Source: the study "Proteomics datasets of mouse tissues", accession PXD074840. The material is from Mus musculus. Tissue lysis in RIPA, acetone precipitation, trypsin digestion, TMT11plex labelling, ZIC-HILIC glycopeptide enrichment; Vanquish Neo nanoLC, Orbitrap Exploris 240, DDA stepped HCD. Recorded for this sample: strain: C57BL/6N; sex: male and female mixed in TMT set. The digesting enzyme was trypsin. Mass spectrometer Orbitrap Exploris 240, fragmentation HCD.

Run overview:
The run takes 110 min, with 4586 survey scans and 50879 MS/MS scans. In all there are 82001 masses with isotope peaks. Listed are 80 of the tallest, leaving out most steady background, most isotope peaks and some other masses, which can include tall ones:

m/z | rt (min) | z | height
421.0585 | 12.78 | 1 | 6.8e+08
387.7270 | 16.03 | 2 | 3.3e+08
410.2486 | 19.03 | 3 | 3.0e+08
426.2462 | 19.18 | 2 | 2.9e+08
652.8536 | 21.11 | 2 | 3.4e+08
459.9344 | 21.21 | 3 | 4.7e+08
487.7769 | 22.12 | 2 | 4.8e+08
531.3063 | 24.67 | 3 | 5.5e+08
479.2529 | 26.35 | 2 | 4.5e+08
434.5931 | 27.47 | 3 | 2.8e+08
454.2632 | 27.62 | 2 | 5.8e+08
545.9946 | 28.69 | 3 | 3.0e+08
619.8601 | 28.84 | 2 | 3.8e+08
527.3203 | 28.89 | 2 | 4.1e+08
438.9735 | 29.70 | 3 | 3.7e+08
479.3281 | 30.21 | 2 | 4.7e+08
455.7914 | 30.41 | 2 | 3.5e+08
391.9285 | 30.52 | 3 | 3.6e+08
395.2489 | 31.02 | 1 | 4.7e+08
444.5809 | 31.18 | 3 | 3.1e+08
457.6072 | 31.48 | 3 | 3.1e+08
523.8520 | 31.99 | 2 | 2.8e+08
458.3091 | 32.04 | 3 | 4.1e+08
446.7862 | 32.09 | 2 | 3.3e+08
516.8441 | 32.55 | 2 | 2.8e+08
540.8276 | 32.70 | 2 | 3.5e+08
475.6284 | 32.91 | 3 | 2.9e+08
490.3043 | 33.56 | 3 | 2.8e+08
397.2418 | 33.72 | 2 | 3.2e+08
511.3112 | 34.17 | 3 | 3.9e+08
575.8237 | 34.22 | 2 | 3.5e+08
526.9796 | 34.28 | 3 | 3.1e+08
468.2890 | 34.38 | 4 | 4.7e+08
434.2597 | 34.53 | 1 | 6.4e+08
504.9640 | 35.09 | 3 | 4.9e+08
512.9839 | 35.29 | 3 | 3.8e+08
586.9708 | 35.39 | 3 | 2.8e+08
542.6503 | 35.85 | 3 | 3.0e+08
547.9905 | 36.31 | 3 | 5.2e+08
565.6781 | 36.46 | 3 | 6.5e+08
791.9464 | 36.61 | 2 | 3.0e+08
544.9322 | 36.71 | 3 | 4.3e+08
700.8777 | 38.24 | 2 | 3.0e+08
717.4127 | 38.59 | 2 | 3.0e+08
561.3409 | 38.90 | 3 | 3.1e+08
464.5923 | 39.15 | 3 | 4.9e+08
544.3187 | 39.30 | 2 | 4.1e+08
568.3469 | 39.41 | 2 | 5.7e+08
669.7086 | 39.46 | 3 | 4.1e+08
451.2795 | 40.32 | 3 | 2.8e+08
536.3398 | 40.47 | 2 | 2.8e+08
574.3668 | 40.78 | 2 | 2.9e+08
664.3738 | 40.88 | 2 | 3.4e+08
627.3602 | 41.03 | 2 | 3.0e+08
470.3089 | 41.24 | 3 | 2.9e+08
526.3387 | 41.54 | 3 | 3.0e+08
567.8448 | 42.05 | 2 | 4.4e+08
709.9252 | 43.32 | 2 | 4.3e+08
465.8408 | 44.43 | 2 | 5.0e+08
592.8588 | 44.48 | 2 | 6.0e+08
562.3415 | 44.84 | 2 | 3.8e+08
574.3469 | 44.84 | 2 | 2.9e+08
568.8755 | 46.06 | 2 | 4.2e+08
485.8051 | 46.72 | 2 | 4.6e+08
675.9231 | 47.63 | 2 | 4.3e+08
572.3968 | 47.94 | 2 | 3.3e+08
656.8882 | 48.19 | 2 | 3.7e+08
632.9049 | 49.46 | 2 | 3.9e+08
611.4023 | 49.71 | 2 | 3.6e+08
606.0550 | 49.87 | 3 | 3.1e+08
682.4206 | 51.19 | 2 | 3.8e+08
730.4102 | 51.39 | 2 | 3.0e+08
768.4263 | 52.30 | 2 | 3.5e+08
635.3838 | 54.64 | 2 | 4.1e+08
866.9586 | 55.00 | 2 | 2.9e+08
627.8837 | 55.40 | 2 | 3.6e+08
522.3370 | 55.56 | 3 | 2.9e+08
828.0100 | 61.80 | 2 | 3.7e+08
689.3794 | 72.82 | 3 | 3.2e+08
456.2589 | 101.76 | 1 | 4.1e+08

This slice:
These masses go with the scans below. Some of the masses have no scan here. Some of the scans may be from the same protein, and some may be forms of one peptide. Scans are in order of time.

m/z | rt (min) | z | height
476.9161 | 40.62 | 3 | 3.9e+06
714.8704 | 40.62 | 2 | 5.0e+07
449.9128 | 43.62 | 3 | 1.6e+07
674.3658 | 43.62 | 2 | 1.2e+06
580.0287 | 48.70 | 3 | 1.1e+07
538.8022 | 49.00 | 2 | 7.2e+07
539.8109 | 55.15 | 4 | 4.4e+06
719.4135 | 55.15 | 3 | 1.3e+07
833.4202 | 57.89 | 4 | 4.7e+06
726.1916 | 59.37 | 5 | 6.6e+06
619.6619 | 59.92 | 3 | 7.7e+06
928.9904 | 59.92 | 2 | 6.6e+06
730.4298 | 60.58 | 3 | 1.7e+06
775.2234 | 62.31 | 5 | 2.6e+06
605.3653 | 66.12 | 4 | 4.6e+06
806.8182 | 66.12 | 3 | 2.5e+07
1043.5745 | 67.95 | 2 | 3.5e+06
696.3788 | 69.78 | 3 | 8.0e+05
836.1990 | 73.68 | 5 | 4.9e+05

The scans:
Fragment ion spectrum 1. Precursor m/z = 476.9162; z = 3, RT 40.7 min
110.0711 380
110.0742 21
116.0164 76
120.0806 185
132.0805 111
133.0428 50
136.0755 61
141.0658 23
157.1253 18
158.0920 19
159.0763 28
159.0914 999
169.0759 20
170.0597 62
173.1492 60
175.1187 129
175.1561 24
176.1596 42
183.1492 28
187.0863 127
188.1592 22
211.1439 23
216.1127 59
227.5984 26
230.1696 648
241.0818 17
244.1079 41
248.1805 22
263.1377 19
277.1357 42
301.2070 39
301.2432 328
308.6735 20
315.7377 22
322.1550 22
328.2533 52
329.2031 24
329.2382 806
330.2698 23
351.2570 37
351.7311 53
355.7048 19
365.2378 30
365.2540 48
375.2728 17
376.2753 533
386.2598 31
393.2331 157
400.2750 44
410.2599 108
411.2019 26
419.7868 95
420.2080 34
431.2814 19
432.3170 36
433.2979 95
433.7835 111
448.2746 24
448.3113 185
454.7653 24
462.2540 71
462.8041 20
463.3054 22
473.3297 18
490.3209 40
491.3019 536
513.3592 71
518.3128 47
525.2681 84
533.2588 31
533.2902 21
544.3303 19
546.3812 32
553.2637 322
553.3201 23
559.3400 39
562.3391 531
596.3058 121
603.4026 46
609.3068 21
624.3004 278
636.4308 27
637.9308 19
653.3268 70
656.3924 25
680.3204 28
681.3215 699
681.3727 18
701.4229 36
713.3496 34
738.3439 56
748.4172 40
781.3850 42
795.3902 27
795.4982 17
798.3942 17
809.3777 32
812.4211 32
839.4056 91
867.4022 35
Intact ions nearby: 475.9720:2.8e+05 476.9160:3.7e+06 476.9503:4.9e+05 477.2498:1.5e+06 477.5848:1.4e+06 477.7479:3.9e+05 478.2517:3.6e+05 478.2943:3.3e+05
Top hit: (tmt)-YC(cam)AGWADK(tmt)
Chance of being right: 99%
Ion assignments: y1 (376.28), y2 (491.30), y3 (562.34), y4 (748.42), b1 (393.23), b2 (553.26), b3 (624.30), b4 (681.32), b5 (867.40), y3-18 (544.33), a1 (365.24), a2 (525.27), a3 (596.31), a4 (653.33), a5 (839.41), internal-GW-28 (216.11), internal-GW (244.11), C(cam) immonium (133.04), Y immonium (136.08), W immonium (159.09), intact tag (230.17)

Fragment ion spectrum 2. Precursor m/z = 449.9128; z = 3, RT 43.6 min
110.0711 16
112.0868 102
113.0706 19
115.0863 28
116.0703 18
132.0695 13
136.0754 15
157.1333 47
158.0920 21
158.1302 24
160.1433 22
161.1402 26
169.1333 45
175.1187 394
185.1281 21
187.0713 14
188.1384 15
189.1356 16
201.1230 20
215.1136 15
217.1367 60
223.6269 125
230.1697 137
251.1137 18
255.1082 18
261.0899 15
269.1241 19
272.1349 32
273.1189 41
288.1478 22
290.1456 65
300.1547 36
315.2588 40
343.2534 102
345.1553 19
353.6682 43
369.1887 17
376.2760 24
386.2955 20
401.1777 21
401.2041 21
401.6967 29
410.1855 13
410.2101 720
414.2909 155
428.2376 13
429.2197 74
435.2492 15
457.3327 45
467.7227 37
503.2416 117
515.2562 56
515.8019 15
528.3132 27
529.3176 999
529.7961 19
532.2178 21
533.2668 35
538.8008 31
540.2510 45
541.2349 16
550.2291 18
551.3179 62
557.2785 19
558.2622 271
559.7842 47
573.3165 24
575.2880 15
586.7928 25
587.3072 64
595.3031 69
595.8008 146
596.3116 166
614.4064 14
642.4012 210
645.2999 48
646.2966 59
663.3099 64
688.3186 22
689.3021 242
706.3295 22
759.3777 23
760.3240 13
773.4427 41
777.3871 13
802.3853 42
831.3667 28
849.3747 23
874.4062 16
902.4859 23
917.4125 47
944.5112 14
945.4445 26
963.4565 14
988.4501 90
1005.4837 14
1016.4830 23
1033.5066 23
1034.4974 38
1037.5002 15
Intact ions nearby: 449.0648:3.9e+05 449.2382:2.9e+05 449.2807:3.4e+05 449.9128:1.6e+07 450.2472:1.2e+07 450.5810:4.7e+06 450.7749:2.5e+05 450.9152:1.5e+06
Top hit: (tmt)-LADLMERDR
Chance of being right: 99%
Ion assignments: y1 (175.12), y2 (290.15), y3^2 (223.63), y4 (575.29), y4^2 (288.15), y5 (706.33), y5^2 (353.67), y6^2 (410.21), y7^2 (467.72), y8 (1005.48), y8^2 (503.24), b1 (343.25), b2 (414.29), b3 (529.32), b4 (642.40), b5 (773.44), b6 (902.49), b7^2 (529.80), b8^2 (587.31), y1-17 (158.09), y2-18 (272.13), y2-17 (273.12), y3-18 (428.24), y3-17 (429.22), y3-17^2 (215.11), y4-18 (557.28), y4-17 (558.26), y5-18 (688.32), y5-17 (689.30), y5-17^2 (345.16), y6-17 (802.39), y6-18^2 (401.20), y6-17^2 (401.70), y7-17 (917.41), y8-17 (988.45), a1 (315.26), a2 (386.30), a4 (614.41), internal-AD (187.07), internal-ME (261.09), internal-ADL (300.15), internal-ERD (401.18), internal-MERD (532.22), R-17 immonium (112.09), intact tag (230.17)

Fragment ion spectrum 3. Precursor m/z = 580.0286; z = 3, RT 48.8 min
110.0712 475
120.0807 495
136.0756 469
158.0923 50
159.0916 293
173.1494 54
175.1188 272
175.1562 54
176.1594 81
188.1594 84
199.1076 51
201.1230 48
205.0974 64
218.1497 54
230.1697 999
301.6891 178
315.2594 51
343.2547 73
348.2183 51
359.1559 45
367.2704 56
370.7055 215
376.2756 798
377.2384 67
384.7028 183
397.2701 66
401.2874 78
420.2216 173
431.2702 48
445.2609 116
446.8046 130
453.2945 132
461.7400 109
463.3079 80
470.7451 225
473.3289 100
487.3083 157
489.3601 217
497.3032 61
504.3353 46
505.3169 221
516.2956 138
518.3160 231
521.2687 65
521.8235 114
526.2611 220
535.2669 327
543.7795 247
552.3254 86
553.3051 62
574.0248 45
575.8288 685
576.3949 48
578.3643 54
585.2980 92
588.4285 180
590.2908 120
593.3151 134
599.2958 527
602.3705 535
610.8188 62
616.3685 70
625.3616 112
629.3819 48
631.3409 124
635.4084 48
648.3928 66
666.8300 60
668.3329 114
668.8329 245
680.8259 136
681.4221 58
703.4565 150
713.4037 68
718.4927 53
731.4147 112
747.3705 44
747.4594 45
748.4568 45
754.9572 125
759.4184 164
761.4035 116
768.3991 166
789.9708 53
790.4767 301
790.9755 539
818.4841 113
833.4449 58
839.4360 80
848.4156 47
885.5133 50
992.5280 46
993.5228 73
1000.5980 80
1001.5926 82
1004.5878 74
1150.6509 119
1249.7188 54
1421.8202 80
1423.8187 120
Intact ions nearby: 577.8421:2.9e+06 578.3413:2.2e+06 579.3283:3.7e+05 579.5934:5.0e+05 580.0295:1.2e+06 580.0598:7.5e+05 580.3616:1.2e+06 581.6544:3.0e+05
Top hit: (tmt)-FK(tmt)SVDDVIK(tmt)
Chance of being right: 99%
Ion assignments: y1 (376.28), y2 (489.36), y3 (588.43), y4 (703.46), y5 (818.48), y7 (1004.59), y8^2 (681.42), b1 (377.24), b5^2 (518.32), b6 (1150.65), b6^2 (575.83), b7 (1249.72), b7^2 (625.36), precursor-18^3 (574.02), F immonium (120.08), intact tag (230.17)

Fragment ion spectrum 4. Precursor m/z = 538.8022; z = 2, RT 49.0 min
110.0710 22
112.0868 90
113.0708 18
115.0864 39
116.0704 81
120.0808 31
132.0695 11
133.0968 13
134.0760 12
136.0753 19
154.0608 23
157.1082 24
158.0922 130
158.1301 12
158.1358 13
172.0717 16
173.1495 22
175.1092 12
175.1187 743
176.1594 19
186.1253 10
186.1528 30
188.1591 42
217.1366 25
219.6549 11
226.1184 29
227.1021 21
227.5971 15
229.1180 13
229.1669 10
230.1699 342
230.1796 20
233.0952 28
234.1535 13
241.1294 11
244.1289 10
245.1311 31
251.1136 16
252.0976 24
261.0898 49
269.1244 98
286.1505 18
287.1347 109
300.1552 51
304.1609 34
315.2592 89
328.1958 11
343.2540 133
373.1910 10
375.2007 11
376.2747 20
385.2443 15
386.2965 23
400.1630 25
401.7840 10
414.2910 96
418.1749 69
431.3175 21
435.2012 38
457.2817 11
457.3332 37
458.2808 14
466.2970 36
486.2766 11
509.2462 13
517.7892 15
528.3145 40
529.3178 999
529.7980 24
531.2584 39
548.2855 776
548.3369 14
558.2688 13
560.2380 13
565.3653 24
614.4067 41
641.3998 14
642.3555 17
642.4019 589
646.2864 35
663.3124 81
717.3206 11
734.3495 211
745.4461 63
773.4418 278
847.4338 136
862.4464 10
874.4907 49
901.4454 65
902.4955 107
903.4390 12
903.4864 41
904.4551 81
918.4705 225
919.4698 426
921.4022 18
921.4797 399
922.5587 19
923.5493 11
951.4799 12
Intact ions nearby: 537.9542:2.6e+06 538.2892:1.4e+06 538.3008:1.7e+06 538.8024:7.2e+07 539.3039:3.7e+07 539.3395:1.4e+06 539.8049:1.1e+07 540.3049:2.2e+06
Against scan 2, this peptide measures about 271.13 Da lighter. The peaks in common include scan 2's b1, b2, b3, b4, b5 and y1. Shifted by that mass: scan 2's y4 to 304.16 (y2 here), y5 to 435.20 (y3 here), y8 to 734.35 (y6 here).
Top hit: (tmt)-LADLMER
Chance of being right: 99%
Ion assignments: y1 (175.12), y2 (304.16), y3 (435.20), y4 (548.29), y5 (663.31), y6 (734.35), b1 (343.25), b2 (414.29), b3 (529.32), b4 (642.40), b5 (773.44), y1-18 (157.11), y1-17 (158.09), y2-18 (286.15), y2-17 (287.13), y3-17 (418.17), y4-17 (531.26), y5-17 (646.29), y6-17 (717.32), a1 (315.26), a2 (386.30), a4 (614.41), a5 (745.45), precursor-18^2 (529.80), internal-LM-28 (217.14), internal-DL (229.12), internal-ME-28 (233.10), internal-LM (245.13), internal-ME (261.09), internal-ADL (300.16), R-17 immonium (112.09), intact tag (230.17)

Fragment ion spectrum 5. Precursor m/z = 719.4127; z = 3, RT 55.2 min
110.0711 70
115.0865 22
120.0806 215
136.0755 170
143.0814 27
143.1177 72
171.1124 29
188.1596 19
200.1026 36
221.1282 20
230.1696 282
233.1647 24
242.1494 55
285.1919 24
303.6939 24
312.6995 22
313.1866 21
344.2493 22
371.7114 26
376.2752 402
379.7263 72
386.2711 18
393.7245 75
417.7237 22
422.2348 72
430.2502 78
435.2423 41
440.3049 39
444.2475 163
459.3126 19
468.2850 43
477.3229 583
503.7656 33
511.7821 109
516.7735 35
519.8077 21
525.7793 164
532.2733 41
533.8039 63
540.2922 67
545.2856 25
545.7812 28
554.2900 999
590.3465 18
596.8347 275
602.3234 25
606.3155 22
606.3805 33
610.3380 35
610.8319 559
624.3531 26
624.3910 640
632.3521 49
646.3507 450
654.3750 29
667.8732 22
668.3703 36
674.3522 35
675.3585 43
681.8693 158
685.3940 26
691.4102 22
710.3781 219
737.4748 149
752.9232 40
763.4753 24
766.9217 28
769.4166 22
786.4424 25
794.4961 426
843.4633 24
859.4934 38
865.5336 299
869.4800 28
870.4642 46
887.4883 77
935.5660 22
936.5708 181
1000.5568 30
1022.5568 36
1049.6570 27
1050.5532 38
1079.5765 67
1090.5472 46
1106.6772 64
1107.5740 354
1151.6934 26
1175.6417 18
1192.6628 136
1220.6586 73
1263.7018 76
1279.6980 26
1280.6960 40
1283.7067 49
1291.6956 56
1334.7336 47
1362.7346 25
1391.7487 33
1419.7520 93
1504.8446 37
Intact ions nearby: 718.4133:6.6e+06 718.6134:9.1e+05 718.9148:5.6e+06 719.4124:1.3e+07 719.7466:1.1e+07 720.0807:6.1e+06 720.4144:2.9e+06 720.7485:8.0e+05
Top hit: (tmt)-RANNTTYGLAAGLFTK(tmt)
Chance of being right: 99%
Ion assignments: y1 (376.28), y2 (477.32), y3 (624.39), y3^2 (312.70), y4 (737.47), y5 (794.50), y6 (865.53), y7 (936.57), y8 (1049.66), y9 (1106.68), b1 (386.27), b4 (685.39), b5 (786.44), b5^2 (393.72), b6 (887.49), b6^2 (444.25), b7 (1050.55), b7^2 (525.78), b8 (1107.57), b8^2 (554.29), b9 (1220.66), b9^2 (610.83), b10 (1291.70), b10^2 (646.35), b11 (1362.73), b11^2 (681.87), b12 (1419.75), b12^2 (710.38), b13^2 (766.92), y2-18 (459.31), y3-18 (606.38), y3-18^2 (303.69), b4-17 (668.37), b5-17 (769.42), b6-18 (869.48), b6-17 (870.46), b6-18^2 (435.24), b7-18^2 (516.77), b8-17 (1090.55), b8-18^2 (545.29), b8-17^2 (545.78), b9-17^2 (602.32), a6 (859.49), a7 (1022.56), a8 (1079.58), a9 (1192.66), a10 (1263.70), a11 (1334.73), a12 (1391.75), internal-AA-28 (115.09), internal-AA (143.08), internal-GL-28 (143.12), internal-GL (171.11), internal-AAG (200.10), internal-GLA (242.15), internal-GLAA (313.19), F immonium (120.08), Y immonium (136.08), intact tag (230.17)

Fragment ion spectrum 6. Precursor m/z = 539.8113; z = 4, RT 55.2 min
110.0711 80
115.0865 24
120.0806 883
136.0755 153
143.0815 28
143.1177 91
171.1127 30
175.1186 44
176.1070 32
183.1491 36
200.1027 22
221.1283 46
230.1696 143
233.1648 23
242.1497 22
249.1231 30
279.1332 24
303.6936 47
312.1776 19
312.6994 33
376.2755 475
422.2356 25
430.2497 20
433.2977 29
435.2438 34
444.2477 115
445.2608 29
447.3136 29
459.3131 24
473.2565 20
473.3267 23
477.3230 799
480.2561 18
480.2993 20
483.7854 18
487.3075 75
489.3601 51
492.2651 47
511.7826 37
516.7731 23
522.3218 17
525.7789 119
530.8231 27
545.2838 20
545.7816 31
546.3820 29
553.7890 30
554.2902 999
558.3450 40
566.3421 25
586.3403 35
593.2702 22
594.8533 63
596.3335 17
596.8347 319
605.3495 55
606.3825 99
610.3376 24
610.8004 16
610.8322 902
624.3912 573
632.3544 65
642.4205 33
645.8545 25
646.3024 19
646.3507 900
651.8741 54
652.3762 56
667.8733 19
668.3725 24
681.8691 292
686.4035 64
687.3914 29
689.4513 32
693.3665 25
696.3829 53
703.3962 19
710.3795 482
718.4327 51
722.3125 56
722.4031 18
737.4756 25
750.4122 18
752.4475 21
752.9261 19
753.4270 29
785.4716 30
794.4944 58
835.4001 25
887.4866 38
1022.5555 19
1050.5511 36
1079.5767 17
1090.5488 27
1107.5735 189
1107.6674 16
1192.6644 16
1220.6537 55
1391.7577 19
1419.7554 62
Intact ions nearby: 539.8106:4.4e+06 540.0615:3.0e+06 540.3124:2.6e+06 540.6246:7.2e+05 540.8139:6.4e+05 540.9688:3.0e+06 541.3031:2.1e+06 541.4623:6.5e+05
The same neutral mass as scan 5, in a different charge state and at about the same time. The peaks in common include scan 5's b12, b12^2, y1, y2, y3, y3^2, y4 and y5.
Top hit: (tmt)-RANNTTYGLAAGLFTK(tmt)
Chance of being right: 99%
Ion assignments: y1 (376.28), y2 (477.32), y3 (624.39), y3^2 (312.70), y4 (737.48), y5 (794.49), b6 (887.49), b6^2 (444.25), b7 (1050.55), b7^2 (525.78), b8 (1107.57), b8^2 (554.29), b9 (1220.65), b9^2 (610.83), b10^2 (646.35), b11^2 (681.87), b12 (1419.76), b12^2 (710.38), y2-18 (459.31), y3-18 (606.38), y3-18^2 (303.69), b4-17 (668.37), b6-18^2 (435.24), b7-18^2 (516.77), b8-17 (1090.55), b8-18^2 (545.28), b8-17^2 (545.78), a7 (1022.56), a8 (1079.58), a9 (1192.66), a12 (1391.76), internal-AA-28 (115.09), internal-AA (143.08), internal-GL-28 (143.12), internal-GL (171.11), internal-AAG (200.10), internal-FT-28 (221.13), internal-GLA (242.15), internal-FT (249.12), F immonium (120.08), Y immonium (136.08), intact tag (230.17)

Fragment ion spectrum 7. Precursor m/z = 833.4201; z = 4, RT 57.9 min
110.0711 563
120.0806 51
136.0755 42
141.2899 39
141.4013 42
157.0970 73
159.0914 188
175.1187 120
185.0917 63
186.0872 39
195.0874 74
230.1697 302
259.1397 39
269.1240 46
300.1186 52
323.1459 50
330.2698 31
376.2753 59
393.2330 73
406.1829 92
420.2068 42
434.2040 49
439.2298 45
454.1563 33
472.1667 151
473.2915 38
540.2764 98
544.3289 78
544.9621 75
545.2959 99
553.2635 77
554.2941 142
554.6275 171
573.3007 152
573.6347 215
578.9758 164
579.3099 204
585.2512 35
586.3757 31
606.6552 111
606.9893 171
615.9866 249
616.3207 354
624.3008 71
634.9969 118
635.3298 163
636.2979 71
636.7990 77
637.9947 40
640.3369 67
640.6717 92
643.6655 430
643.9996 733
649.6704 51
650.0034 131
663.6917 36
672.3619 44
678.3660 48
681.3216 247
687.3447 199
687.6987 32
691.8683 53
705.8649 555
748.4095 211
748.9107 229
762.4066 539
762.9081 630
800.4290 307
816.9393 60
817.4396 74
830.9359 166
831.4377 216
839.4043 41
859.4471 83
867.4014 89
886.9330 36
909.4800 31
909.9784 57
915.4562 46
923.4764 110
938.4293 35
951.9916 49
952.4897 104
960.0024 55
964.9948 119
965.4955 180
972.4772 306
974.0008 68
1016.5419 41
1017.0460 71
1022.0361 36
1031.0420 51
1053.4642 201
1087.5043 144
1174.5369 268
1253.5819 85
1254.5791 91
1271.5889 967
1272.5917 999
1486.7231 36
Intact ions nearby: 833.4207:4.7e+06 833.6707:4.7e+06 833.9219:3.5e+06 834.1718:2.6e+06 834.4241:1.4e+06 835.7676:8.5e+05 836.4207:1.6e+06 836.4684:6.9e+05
Compared with scan 1, this peptide measures about 1901.92 Da heavier. Shared peaks include that scan's b1, b2, b3, b4 and b5.
Top hit: (tmt)-YC(cam)AGWADK(tmt)IHGQTIPSDGDIFTYTR
Chance of being right: 99%
Ion assignments: y1 (175.12), y3 (439.23), y4 (540.28), y5 (687.34), y6 (800.43), y7 (915.46), y8 (972.48), y9 (1087.50), y10 (1174.54), y11 (1271.59), y11^2 (636.30), b1 (393.23), b2 (553.26), b3 (624.30), b4 (681.32), b5 (867.40), b6 (938.43), b7 (1053.46), b8^2 (705.86), b9^2 (762.41), b10^2 (830.94), b10^3 (554.29), b11^2 (859.45), b11^3 (573.30), b12^2 (923.48), b12^3 (615.99), b13^2 (974.00), b13^3 (649.67), y2-17 (259.14), y11-18 (1253.58), b13-18^2 (964.99), b13-17^2 (965.50), b14-17^2 (1022.04), a5 (839.40), internal-PS-28 (157.10), internal-PS (185.09), internal-GQ (186.09), internal-HG (195.09), internal-PSD (300.12), internal-HGQ (323.15), internal-PSDGD (472.17), internal-DK(tmt) (473.29), internal-ADK(tmt) (544.33), internal-PSDGDI (585.25), internal-DK(tmt)I (586.38), H immonium (110.07), F immonium (120.08), Y immonium (136.08), W immonium (159.09), intact tag (230.17), b10^3 isotope (554.63), b11^3 isotope (573.63), b12^3 isotope (616.32), y11^2 isotope (636.80), b9^2 isotope (762.91), b10^2 isotope (831.44), y11-18 isotope (1254.58), y11 isotope (1272.59)

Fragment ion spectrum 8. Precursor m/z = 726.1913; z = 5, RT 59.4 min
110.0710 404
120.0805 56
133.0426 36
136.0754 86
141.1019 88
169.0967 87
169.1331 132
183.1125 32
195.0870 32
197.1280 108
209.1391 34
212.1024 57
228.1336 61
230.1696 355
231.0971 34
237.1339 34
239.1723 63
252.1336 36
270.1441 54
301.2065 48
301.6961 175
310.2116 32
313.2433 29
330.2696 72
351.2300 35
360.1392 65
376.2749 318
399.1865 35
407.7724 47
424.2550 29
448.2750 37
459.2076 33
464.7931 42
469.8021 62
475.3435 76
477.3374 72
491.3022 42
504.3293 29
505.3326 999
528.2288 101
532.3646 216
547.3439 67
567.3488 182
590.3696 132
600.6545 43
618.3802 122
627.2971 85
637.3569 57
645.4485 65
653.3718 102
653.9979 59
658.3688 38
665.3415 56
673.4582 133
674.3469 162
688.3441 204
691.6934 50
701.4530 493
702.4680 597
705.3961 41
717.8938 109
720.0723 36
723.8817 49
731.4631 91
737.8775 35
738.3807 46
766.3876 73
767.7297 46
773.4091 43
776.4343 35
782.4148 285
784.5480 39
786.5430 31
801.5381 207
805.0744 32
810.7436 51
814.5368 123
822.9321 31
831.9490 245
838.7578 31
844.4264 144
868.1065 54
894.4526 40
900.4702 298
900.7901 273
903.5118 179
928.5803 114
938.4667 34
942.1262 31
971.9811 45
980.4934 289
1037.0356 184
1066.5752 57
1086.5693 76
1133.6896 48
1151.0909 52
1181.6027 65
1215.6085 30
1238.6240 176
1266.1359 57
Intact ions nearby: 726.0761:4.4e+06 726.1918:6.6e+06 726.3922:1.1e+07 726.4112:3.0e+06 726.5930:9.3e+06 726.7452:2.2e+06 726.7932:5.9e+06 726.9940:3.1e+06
Top hit: K(tmt)FPVLNPATEEVIC(cam)HVEEGDK(tmt)ADVDK(tmt)
Chance of being right: 99%
Ion assignments: y1 (376.27), y2 (491.30), y3 (590.37), y4 (705.40), y5 (776.43), y6 (1133.69), y6^2 (567.35), y8^2 (653.37), y9^2 (717.89), y10^2 (782.41), y11^2 (831.95), y12^2 (900.47), y12^3 (600.65), y13^2 (980.49), y13^3 (654.00), y14^2 (1037.04), y14^3 (691.69), y15^2 (1086.57), y16^2 (1151.09), y16^3 (767.73), y17^2 (1215.61), y17^3 (810.74), y18^2 (1266.14), y18^3 (844.43), y19^3 (868.11), y21^3 (938.47), b2 (505.33), b3^2 (301.70), b4 (701.45), b4^2 (351.23), b5 (814.54), b5^2 (407.77), b6 (928.58), b6^2 (464.79), y10-18^2 (773.41), y13-17^2 (971.98), b19-17^2 (1181.60), b20-18^2 (1238.62), a1 (330.27), a2 (477.34), a4 (673.46), a5 (786.54), internal-PA-28 (141.10), internal-PA (169.10), internal-PV-28 (169.13), internal-PV (197.13), internal-HV-28 (209.14), internal-NP (212.10), internal-LN (228.13), internal-TE (231.10), internal-HV (237.13), internal-PAT-18 (252.13), internal-PAT (270.14), internal-PVL (310.21), internal-TEE (360.14), internal-PATE (399.19), internal-PVLN (424.26), internal-TEEV (459.21), internal-PATEE (528.23), internal-PATEEV (627.30), H immonium (110.07), F immonium (120.08), C(cam) immonium (133.04), intact tag (230.17)

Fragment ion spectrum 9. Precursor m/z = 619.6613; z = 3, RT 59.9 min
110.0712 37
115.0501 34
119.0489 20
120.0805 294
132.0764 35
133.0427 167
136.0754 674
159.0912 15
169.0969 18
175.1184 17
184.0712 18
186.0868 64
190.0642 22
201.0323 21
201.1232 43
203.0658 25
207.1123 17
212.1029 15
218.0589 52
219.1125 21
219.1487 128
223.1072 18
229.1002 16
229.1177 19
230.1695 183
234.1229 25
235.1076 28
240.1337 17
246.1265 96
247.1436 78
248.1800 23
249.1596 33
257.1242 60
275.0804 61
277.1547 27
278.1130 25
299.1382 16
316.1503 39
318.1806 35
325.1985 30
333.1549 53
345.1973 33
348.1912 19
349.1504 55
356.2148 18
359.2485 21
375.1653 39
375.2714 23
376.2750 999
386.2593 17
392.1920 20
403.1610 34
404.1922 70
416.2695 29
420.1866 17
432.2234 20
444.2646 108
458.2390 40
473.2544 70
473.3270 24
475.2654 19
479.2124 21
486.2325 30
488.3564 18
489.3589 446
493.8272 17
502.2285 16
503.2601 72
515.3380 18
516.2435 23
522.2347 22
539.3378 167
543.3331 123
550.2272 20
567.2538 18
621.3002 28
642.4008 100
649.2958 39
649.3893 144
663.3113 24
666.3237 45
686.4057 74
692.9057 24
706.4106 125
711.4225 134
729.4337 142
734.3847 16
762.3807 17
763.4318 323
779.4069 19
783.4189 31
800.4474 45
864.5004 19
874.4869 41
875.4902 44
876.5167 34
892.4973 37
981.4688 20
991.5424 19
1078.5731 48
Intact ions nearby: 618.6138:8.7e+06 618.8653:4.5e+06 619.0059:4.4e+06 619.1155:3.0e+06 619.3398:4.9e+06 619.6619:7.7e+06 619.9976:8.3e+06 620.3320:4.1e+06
Top hit: VFANAYLSDLGGC(cam)IK(tmt)
Chance of being right: 99%
Ion assignments: y1 (376.28), y2 (489.36), y3 (649.39), y3^2 (325.20), y4 (706.41), y5 (763.43), y6 (876.52), y7 (991.54), y8 (1078.57), b2 (247.14), b3 (318.18), b4 (432.22), b5 (503.26), b6 (666.32), b7 (779.41), b9 (981.47), y1-17 (359.25), y4-17^2 (345.20), b5-17 (486.23), b6-17 (649.30), b7-17 (762.38), a2 (219.15), a5 (475.27), internal-GG (115.05), internal-AN (186.09), internal-GC(cam)-28 (190.06), internal-LS (201.12), internal-SD (203.07), internal-AY-28 (207.11), internal-GC(cam) (218.06), internal-FA (219.11), internal-DL (229.12), internal-AY (235.11), internal-YL-28 (249.16), internal-ANA (257.12), internal-GGC(cam) (275.08), internal-YL (277.15), internal-LSD (316.15), internal-FAN (333.15), internal-AYL (348.19), internal-NAY (349.15), internal-FANA (404.19), internal-ANAY (420.19), internal-YLSD (479.21), F immonium (120.08), C(cam) immonium (133.04), Y immonium (136.08), intact tag (230.17)

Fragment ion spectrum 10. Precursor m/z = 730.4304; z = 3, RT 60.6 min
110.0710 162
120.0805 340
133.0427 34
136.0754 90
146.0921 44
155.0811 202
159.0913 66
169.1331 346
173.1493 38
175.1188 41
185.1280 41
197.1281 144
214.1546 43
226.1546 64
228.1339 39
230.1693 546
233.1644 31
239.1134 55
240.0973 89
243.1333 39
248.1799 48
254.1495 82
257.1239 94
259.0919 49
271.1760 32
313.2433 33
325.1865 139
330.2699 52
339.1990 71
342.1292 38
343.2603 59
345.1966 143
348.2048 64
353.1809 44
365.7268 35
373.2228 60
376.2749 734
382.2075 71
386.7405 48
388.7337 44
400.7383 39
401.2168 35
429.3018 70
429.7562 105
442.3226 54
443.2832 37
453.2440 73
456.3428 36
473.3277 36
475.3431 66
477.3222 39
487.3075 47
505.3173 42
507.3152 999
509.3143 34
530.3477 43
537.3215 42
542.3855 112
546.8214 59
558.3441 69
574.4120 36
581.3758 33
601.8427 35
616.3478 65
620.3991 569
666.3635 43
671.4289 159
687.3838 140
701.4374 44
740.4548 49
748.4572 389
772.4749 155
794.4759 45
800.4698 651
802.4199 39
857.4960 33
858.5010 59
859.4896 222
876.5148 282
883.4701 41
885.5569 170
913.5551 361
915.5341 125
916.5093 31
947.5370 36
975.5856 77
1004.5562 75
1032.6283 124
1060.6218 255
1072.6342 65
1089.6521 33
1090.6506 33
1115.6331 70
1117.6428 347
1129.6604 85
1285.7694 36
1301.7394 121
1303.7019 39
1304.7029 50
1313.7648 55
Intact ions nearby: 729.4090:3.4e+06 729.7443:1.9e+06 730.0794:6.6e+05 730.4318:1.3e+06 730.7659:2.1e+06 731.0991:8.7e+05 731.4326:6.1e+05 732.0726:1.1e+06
Top hit: IAK(tmt)EEIFGPVQQIMK(tmt)
Chance of being right: 99%
Ion assignments: y1 (376.27), y2 (507.32), y3 (620.40), y4 (748.46), y5 (876.51), y6 (975.59), y7 (1072.63), y8 (1129.66), b2 (185.13), b3 (542.39), b4 (671.43), b5 (800.47), b5^2 (400.74), b6 (913.56), b7 (1060.62), b8 (1117.64), b10 (1313.76), y5-17 (859.49), a5 (772.47), a6 (885.56), a7 (1032.63), a8 (1089.65), a10 (1285.77), internal-GP (155.08), internal-PV-28 (169.13), internal-PV (197.13), internal-VQ (228.13), internal-EI (243.13), internal-GPV (254.15), internal-QQ (257.12), internal-EE (259.09), internal-PVQ (325.19), internal-GPVQ (382.21), internal-FGPV (401.22), internal-AK(tmt) (429.30), internal-PVQQ (453.24), internal-K(tmt)E (487.31), internal-AK(tmt)E (558.34), internal-K(tmt)EE (616.35), internal-AK(tmt)EE (687.38), F immonium (120.08), intact tag (230.17), a8 isotope (1090.65)

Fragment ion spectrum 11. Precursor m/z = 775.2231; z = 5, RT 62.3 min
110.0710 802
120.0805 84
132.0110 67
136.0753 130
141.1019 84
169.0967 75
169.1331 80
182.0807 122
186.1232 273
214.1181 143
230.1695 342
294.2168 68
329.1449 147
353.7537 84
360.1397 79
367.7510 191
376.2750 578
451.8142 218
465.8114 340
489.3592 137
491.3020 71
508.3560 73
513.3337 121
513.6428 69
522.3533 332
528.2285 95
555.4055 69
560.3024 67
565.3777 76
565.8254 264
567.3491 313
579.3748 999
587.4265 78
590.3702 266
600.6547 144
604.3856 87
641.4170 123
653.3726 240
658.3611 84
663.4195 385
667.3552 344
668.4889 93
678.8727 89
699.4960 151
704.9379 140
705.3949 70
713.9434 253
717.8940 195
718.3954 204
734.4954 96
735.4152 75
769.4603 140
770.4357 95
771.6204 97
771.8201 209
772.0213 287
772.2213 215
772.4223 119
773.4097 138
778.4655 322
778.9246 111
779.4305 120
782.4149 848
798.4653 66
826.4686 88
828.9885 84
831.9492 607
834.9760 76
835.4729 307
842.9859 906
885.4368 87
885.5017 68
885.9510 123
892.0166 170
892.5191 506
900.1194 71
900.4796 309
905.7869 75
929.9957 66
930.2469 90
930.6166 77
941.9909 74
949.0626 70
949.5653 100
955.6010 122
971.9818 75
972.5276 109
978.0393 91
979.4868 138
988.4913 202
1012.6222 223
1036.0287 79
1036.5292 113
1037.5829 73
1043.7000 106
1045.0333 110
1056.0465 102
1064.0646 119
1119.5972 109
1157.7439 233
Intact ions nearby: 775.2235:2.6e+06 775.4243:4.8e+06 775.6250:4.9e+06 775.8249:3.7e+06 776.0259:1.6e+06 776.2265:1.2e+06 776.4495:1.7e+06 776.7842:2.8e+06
Against scan 8, this peptide measures about 245.16 Da heavier. Shared peaks include that scan's y2, y3, y4, y6^2, y8^2, y9^2, y10^2 and y11^2.
Top hit: (tmt)-K(tmt)FPVLNPATEEVIC(cam)H(ox)VEEGDK(tmt)ADVDK(tmt)
Chance of being right: 70%
Ion assignments: y1 (376.28), y2 (491.30), y3 (590.37), y4 (705.39), y6^2 (567.35), y8^2 (653.37), y9^2 (717.89), y10^2 (782.41), y11^2 (831.95), y13^2 (988.49), y14^2 (1045.03), y20^3 (905.79), b1 (587.43), b1^2 (294.22), b2 (734.50), b2^2 (367.75), b4 (930.62), b4^2 (465.81), b5 (1043.70), b5^2 (522.35), b6 (1157.74), b6^2 (579.37), b8^2 (663.42), b9^2 (713.94), b10^2 (778.47), b11^2 (842.99), b12^2 (892.52), b13^2 (949.06), y10-18^2 (773.41), y13-18^2 (979.49), y14-18^2 (1036.03), y14-17^2 (1036.53), b9-18^2 (704.94), b10-18^2 (769.46), precursor-18^5 (771.62), precursor-17^5 (771.82), internal-PA-28 (141.10), internal-PA (169.10), internal-TEE (360.14), internal-PATEE (528.23), H immonium (110.07), F immonium (120.08), intact tag (230.17), y9^2 isotope (718.40), precursor-17^5 isotope (772.02), precursor-17^5 2nd isotope (772.22), precursor-17^5 3rd isotope (772.42), b13^2 isotope (949.57)

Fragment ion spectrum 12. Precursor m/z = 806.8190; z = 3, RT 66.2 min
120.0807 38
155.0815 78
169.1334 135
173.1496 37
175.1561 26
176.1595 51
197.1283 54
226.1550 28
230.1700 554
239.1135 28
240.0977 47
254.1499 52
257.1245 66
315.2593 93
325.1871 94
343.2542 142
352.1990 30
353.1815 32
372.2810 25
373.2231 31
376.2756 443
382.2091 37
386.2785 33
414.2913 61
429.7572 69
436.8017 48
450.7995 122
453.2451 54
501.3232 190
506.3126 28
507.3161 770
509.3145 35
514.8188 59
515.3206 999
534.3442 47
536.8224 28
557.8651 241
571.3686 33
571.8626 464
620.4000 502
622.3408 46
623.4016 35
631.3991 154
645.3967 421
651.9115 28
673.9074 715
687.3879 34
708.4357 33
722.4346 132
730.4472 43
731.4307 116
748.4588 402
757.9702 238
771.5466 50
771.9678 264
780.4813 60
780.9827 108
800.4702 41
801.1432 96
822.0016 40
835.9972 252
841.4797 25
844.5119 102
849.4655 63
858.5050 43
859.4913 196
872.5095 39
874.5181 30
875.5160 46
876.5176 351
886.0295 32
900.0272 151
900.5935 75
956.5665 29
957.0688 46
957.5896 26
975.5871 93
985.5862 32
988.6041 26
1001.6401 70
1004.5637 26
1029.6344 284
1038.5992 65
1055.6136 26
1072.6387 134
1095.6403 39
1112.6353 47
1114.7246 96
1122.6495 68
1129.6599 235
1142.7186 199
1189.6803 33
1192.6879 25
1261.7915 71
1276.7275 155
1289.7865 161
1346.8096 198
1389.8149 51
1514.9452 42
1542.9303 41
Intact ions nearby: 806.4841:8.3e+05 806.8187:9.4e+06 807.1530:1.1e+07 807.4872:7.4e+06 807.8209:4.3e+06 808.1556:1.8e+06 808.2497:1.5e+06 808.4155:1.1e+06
Compared with scan 10, the neutral mass is about 229.17 Da heavier. Shared peaks include that scan's y1, y2, y3, y4, y5, y6, y7 and y8. Moved by the same mass, divided by the ion's charge: scan 10's b2 to 414.29, b3 to 771.55, b4 to 900.59, b5 to 1029.63, b5^2 to 515.32.
Top hit: (tmt)-IAK(tmt)EEIFGPVQQIMK(tmt)
Chance of being right: 99%
Ion assignments: y1 (376.28), y2 (507.32), y3 (620.40), y4 (748.46), y5 (876.52), y6 (975.59), y7 (1072.64), y7^2 (536.82), y8 (1129.66), y9 (1276.73), y10 (1389.81), y14^2 (1038.60), b1 (343.25), b2 (414.29), b3 (771.55), b3^2 (386.28), b4 (900.59), b4^2 (450.80), b5 (1029.63), b5^2 (515.32), b6 (1142.72), b6^2 (571.86), b7 (1289.79), b7^2 (645.40), b8 (1346.81), b8^2 (673.91), b9^2 (722.43), b10 (1542.93), b10^2 (771.97), b11^2 (836.00), b12^2 (900.03), b13^2 (956.57), y4-18 (730.45), y4-17 (731.43), y5-17 (859.49), y7-17 (1055.61), y8-17 (1112.64), b5-18^2 (506.31), a1 (315.26), a5 (1001.64), a6 (1114.72), a7 (1261.79), precursor-17^3 (801.14), internal-GP (155.08), internal-PV-28 (169.13), internal-PV (197.13), internal-GPV (254.15), internal-QQ (257.12), internal-PVQ (325.19), internal-GPVQ (382.21), internal-PVQQ (453.25), internal-AK(tmt)EE (687.39), F immonium (120.08), intact tag (230.17), b13^2 isotope (957.07)

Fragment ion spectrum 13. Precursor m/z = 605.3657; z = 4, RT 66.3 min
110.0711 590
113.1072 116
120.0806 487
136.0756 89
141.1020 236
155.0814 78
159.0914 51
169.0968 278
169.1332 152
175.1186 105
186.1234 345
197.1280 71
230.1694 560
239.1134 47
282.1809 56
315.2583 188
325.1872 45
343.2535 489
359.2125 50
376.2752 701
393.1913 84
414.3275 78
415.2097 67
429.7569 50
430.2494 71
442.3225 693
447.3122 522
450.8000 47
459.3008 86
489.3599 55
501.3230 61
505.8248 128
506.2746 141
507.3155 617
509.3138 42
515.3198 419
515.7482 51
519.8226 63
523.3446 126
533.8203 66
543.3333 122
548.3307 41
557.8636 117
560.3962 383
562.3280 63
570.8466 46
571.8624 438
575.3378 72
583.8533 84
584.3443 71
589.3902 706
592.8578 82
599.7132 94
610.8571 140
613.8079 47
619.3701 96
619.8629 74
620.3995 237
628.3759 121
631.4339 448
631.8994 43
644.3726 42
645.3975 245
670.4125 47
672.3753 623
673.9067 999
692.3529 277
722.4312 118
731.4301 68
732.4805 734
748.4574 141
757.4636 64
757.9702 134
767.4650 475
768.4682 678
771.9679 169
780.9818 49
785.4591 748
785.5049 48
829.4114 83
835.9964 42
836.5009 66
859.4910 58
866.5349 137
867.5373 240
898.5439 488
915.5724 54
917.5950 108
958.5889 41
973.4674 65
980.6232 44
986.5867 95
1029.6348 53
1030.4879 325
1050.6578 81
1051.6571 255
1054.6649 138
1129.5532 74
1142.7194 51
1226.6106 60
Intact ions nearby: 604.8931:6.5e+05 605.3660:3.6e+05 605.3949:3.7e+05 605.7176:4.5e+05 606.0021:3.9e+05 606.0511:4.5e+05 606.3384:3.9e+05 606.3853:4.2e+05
The same neutral mass as scan 12, in a different charge state and at about the same time. The peaks in common include that scan's b8^2, b9^2, b10^2, b11^2, y1, y2, y3 and y4.
Top hit: (tmt)-IAK(tmt)EEIFGPVQQIMK(tmt)
Chance of being right: 98%
Ion assignments: y1 (376.28), y2 (507.32), y3 (620.40), y4 (748.46), b1 (343.25), b4^2 (450.80), b5 (1029.63), b5^2 (515.32), b6 (1142.72), b6^2 (571.86), b7^2 (645.40), b8^2 (673.91), b9^2 (722.43), b10^2 (771.97), b11^2 (836.00), y4-17 (731.43), y5-17 (859.49), y5-17^2 (430.25), a1 (315.26), internal-PVQ (325.19), F immonium (120.08), intact tag (230.17), b11^2 isotope (836.50)

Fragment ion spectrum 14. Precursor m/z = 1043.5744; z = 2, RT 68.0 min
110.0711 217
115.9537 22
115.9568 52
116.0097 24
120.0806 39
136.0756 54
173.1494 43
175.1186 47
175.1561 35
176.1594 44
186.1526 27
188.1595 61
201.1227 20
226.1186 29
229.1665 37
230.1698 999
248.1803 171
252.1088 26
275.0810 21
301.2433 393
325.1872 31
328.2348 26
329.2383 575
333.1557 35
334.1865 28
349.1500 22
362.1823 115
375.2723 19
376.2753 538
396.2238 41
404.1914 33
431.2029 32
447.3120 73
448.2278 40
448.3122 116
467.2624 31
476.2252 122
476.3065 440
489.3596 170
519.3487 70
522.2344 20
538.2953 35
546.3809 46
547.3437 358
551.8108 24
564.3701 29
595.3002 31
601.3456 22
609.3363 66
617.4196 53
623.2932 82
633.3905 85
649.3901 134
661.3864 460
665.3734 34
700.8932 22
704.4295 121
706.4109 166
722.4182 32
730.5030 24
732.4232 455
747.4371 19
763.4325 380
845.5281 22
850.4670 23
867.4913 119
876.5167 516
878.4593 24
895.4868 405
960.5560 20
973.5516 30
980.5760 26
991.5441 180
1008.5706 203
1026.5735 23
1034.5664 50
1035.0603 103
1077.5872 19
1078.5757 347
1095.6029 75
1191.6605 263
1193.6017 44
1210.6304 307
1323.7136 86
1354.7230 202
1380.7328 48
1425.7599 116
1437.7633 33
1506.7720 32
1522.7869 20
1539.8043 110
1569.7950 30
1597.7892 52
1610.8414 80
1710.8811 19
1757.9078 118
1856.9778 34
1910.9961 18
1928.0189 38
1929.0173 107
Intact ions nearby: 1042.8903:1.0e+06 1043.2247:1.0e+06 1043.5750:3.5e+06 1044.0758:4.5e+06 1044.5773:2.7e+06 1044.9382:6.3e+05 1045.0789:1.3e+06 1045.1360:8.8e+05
Relative to scan 9, this peptide measures about 229.17 Da heavier. Recurring here: scan 9's y1, y2, y3, y4, y5, y6, y7 and y8. Moved by the same mass: that scan's b2 to 476.31, b3 to 547.34, b4 to 661.39, b5 to 732.42, b6 to 895.49.
Top hit: (tmt)-VFANAYLSDLGGC(cam)IK(tmt)
Chance of being right: 99%
Ion assignments: y1 (376.28), y2 (489.36), y3 (649.39), y4 (706.41), y5 (763.43), y6 (876.52), y7 (991.54), y8 (1078.58), y9 (1191.66), y10 (1354.72), y11 (1425.76), y12 (1539.80), y13 (1610.84), y14 (1757.91), b1 (329.24), b2 (476.31), b3 (547.34), b4 (661.39), b5 (732.42), b6 (895.49), b7 (1008.57), b8 (1095.60), b9 (1210.63), b10 (1323.71), b11 (1380.73), b12 (1437.76), b13 (1597.79), b14 (1710.88), y12-17 (1522.79), b6-17 (878.46), b8-18 (1077.59), b9-17 (1193.60), a1 (301.24), a2 (448.31), a3 (519.35), a4 (633.39), a5 (704.43), a6 (867.49), a7 (980.58), a13 (1569.80), precursor-18^2 (1034.57), precursor-17^2 (1035.06), internal-LS (201.12), internal-GGC(cam) (275.08), internal-FAN (333.16), internal-NAY (349.15), internal-FANA (404.19), F immonium (120.08), Y immonium (136.08), intact tag (230.17)

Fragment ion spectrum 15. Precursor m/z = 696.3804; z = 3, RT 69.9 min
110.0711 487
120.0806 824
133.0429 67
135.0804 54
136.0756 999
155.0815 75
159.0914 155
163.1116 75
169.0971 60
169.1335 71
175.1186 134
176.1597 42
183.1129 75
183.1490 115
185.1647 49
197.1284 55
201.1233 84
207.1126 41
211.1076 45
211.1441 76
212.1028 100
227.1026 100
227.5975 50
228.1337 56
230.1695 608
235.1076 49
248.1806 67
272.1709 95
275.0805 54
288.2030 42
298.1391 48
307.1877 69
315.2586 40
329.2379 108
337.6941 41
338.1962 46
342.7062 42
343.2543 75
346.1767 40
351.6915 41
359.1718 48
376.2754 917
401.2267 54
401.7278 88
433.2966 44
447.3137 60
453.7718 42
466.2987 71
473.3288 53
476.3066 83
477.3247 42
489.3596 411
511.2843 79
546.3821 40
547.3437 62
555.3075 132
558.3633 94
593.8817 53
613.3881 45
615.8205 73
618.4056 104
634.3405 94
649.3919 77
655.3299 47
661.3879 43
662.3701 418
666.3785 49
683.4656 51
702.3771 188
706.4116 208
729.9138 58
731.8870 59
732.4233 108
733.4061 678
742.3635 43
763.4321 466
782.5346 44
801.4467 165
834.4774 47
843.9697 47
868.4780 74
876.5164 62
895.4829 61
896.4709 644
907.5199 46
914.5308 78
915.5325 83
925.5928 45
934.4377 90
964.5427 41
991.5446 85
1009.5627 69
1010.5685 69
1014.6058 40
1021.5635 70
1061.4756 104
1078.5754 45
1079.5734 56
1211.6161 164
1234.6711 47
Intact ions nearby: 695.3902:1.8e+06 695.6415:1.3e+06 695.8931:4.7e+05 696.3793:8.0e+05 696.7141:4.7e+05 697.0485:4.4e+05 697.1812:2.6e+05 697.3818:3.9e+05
Compared with scan 14, this peptide measures about 0.99 Da heavier. Recurring here: that scan's y1, y2, y3, y4, y5, y6, y7 and y8. Moved by the same mass: that scan's b4 to 662.37, b5 to 733.41, b6 to 896.47, b7 to 1009.56, b9 to 1211.62.
Top hit: (tmt)-VFAN(deam)AYLSDLGGC(cam)IK(tmt)
Chance of being right: 99%
Ion assignments: y1 (376.28), y2 (489.36), y3 (649.39), y4 (706.41), y5 (763.43), y6 (876.52), y7 (991.54), y8 (1078.58), b1 (329.24), b2 (476.31), b3 (547.34), b4 (662.37), b5 (733.41), b6 (896.47), b7 (1009.56), b9 (1211.62), a6 (868.48), internal-LS-18 (183.11), internal-LS (201.12), internal-AY-28 (207.11), internal-LGG (228.13), internal-AY (235.11), internal-GGC(cam) (275.08), F immonium (120.08), C(cam) immonium (133.04), Y immonium (136.08), intact tag (230.17), b7 isotope (1010.57), y8 isotope (1079.57)

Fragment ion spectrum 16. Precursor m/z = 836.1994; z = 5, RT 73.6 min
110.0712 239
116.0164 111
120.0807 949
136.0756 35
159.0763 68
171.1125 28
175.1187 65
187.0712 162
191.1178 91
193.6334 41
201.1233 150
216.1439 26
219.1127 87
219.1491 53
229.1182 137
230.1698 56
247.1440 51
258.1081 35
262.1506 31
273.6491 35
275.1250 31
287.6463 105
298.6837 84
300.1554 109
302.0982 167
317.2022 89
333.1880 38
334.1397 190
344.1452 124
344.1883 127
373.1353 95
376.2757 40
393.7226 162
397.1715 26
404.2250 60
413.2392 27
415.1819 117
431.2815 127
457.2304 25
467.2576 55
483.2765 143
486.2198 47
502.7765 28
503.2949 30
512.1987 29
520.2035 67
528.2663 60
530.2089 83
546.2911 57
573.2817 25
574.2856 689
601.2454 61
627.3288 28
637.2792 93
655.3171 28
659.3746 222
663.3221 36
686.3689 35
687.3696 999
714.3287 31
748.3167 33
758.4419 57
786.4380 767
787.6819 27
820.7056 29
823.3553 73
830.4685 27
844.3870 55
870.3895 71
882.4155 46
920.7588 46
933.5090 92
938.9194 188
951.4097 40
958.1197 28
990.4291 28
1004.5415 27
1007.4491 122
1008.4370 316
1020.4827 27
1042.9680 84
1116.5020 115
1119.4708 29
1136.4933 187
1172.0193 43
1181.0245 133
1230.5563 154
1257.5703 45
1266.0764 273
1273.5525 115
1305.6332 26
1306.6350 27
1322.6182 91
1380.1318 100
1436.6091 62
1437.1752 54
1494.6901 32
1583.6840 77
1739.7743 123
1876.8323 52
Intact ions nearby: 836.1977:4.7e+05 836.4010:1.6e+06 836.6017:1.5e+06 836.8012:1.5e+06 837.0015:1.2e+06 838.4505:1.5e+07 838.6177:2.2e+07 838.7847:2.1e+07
Top hit: (tmt)-SPC(cam)IVFADADLDIAVEFAHHGVFYHQGQC(cam)C(cam)VAASR
Chance of being right: 99%
Ion assignments: y1 (175.12), y2 (262.15), y3 (333.19), y4 (404.23), y5 (503.29), y6 (663.32), y7 (823.36), y8 (951.41), y9 (1008.44), y10 (1136.49), y11 (1273.55), y11^2 (637.28), y12 (1436.61), y13 (1583.68), y15 (1739.77), y15^2 (870.39), y16 (1876.83), y16^2 (938.92), y17^2 (1007.45), y18^2 (1042.97), y19^2 (1116.50), y20^2 (1181.02), y20^3 (787.68), y21^2 (1230.56), y21^3 (820.71), y22^2 (1266.08), y22^3 (844.39), y23^2 (1322.62), y24^2 (1380.13), y25^3 (958.12), b1 (317.20), b3 (574.29), b4 (687.37), b5 (786.44), b6 (933.51), b7 (1004.54), b10 (1305.63), y9-18 (990.43), y10-17 (1119.47), y20-18^2 (1172.02), y22-17^2 (1257.57), a3 (546.29), a4 (659.37), a5 (758.44), internal-AS (159.08), internal-AV (171.11), internal-AD (187.07), internal-FA-28 (191.12), internal-DL-28 (201.12), internal-FA (219.11), internal-VF-28 (219.15), internal-DL (229.12), internal-VF (247.14), internal-ADA (258.11), internal-HH (275.13), internal-ADL (300.16), internal-DAD (302.10), internal-FAD (334.14), internal-DLD (344.15), internal-ADAD (373.14), internal-LDIA (413.24), internal-DADL (415.18), internal-DLDI (457.23), H immonium (110.07), F immonium (120.08), Y immonium (136.08), intact tag (230.17), b10 isotope (1306.64)

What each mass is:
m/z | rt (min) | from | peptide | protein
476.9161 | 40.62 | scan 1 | (tmt)-YC(cam)AGWADK(tmt) | Aldh1a1
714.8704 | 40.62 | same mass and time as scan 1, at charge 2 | (tmt)-YC(cam)AGWADK(tmt) | Aldh1a1
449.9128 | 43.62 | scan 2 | (tmt)-LADLMERDR | Aldh1a1 (or a close relative)
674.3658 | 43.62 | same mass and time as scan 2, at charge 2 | (tmt)-LADLMERDR | Aldh1a1 (or a close relative)
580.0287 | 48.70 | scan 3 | (tmt)-FK(tmt)SVDDVIK(tmt) | Aldh1a1
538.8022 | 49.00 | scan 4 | (tmt)-LADLMER | Aldh1a1 (or a close relative)
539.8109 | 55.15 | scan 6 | (tmt)-RANNTTYGLAAGLFTK(tmt) | Aldh1a1
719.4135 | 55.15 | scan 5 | (tmt)-RANNTTYGLAAGLFTK(tmt) | Aldh1a1
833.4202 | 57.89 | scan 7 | (tmt)-YC(cam)AGWADK(tmt)IHGQTIPSDGDIFTYTR | Aldh1a1
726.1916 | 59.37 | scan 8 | K(tmt)FPVLNPATEEVIC(cam)HVEEGDK(tmt)ADVDK(tmt) | Aldh1a1 (or a close relative)
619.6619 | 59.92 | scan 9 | VFANAYLSDLGGC(cam)IK(tmt) | Aldh1a1
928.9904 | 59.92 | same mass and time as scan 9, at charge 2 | VFANAYLSDLGGC(cam)IK(tmt) | Aldh1a1
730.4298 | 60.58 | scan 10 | IAK(tmt)EEIFGPVQQIMK(tmt) | Aldh1a1 (or a close relative)
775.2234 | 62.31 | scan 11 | (tmt)-K(tmt)FPVLNPATEEVIC(cam)H(ox)VEEGDK(tmt)ADVDK(tmt) (uncertain) | Aldh1a1 (or a close relative), if the peptide is right
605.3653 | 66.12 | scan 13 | (tmt)-IAK(tmt)EEIFGPVQQIMK(tmt) | Aldh1a1 (or a close relative)
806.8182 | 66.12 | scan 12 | (tmt)-IAK(tmt)EEIFGPVQQIMK(tmt) | Aldh1a1 (or a close relative)
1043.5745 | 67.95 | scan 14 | (tmt)-VFANAYLSDLGGC(cam)IK(tmt) | Aldh1a1
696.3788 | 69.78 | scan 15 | (tmt)-VFAN(deam)AYLSDLGGC(cam)IK(tmt) | Aldh1a1
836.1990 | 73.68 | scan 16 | (tmt)-SPC(cam)IVFADADLDIAVEFAHHGVFYHQGQC(cam)C(cam)VAASR | Aldh1a1

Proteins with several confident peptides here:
- Scans 1, 2, 3, 4, 5, 6, 7, 8, 9, 10, 12, 13, 14, 15 and 16: 10 peptides of Aldehyde dehydrogenase 1A1 (Aldh1a1, P24549). These scans cover residues 37-62, 92-100, 114-128, 132-156, 274-308 and 396-435 of its 501 residues. 4 of the peptides could also come from a close relative. Scan 11 may belong here too.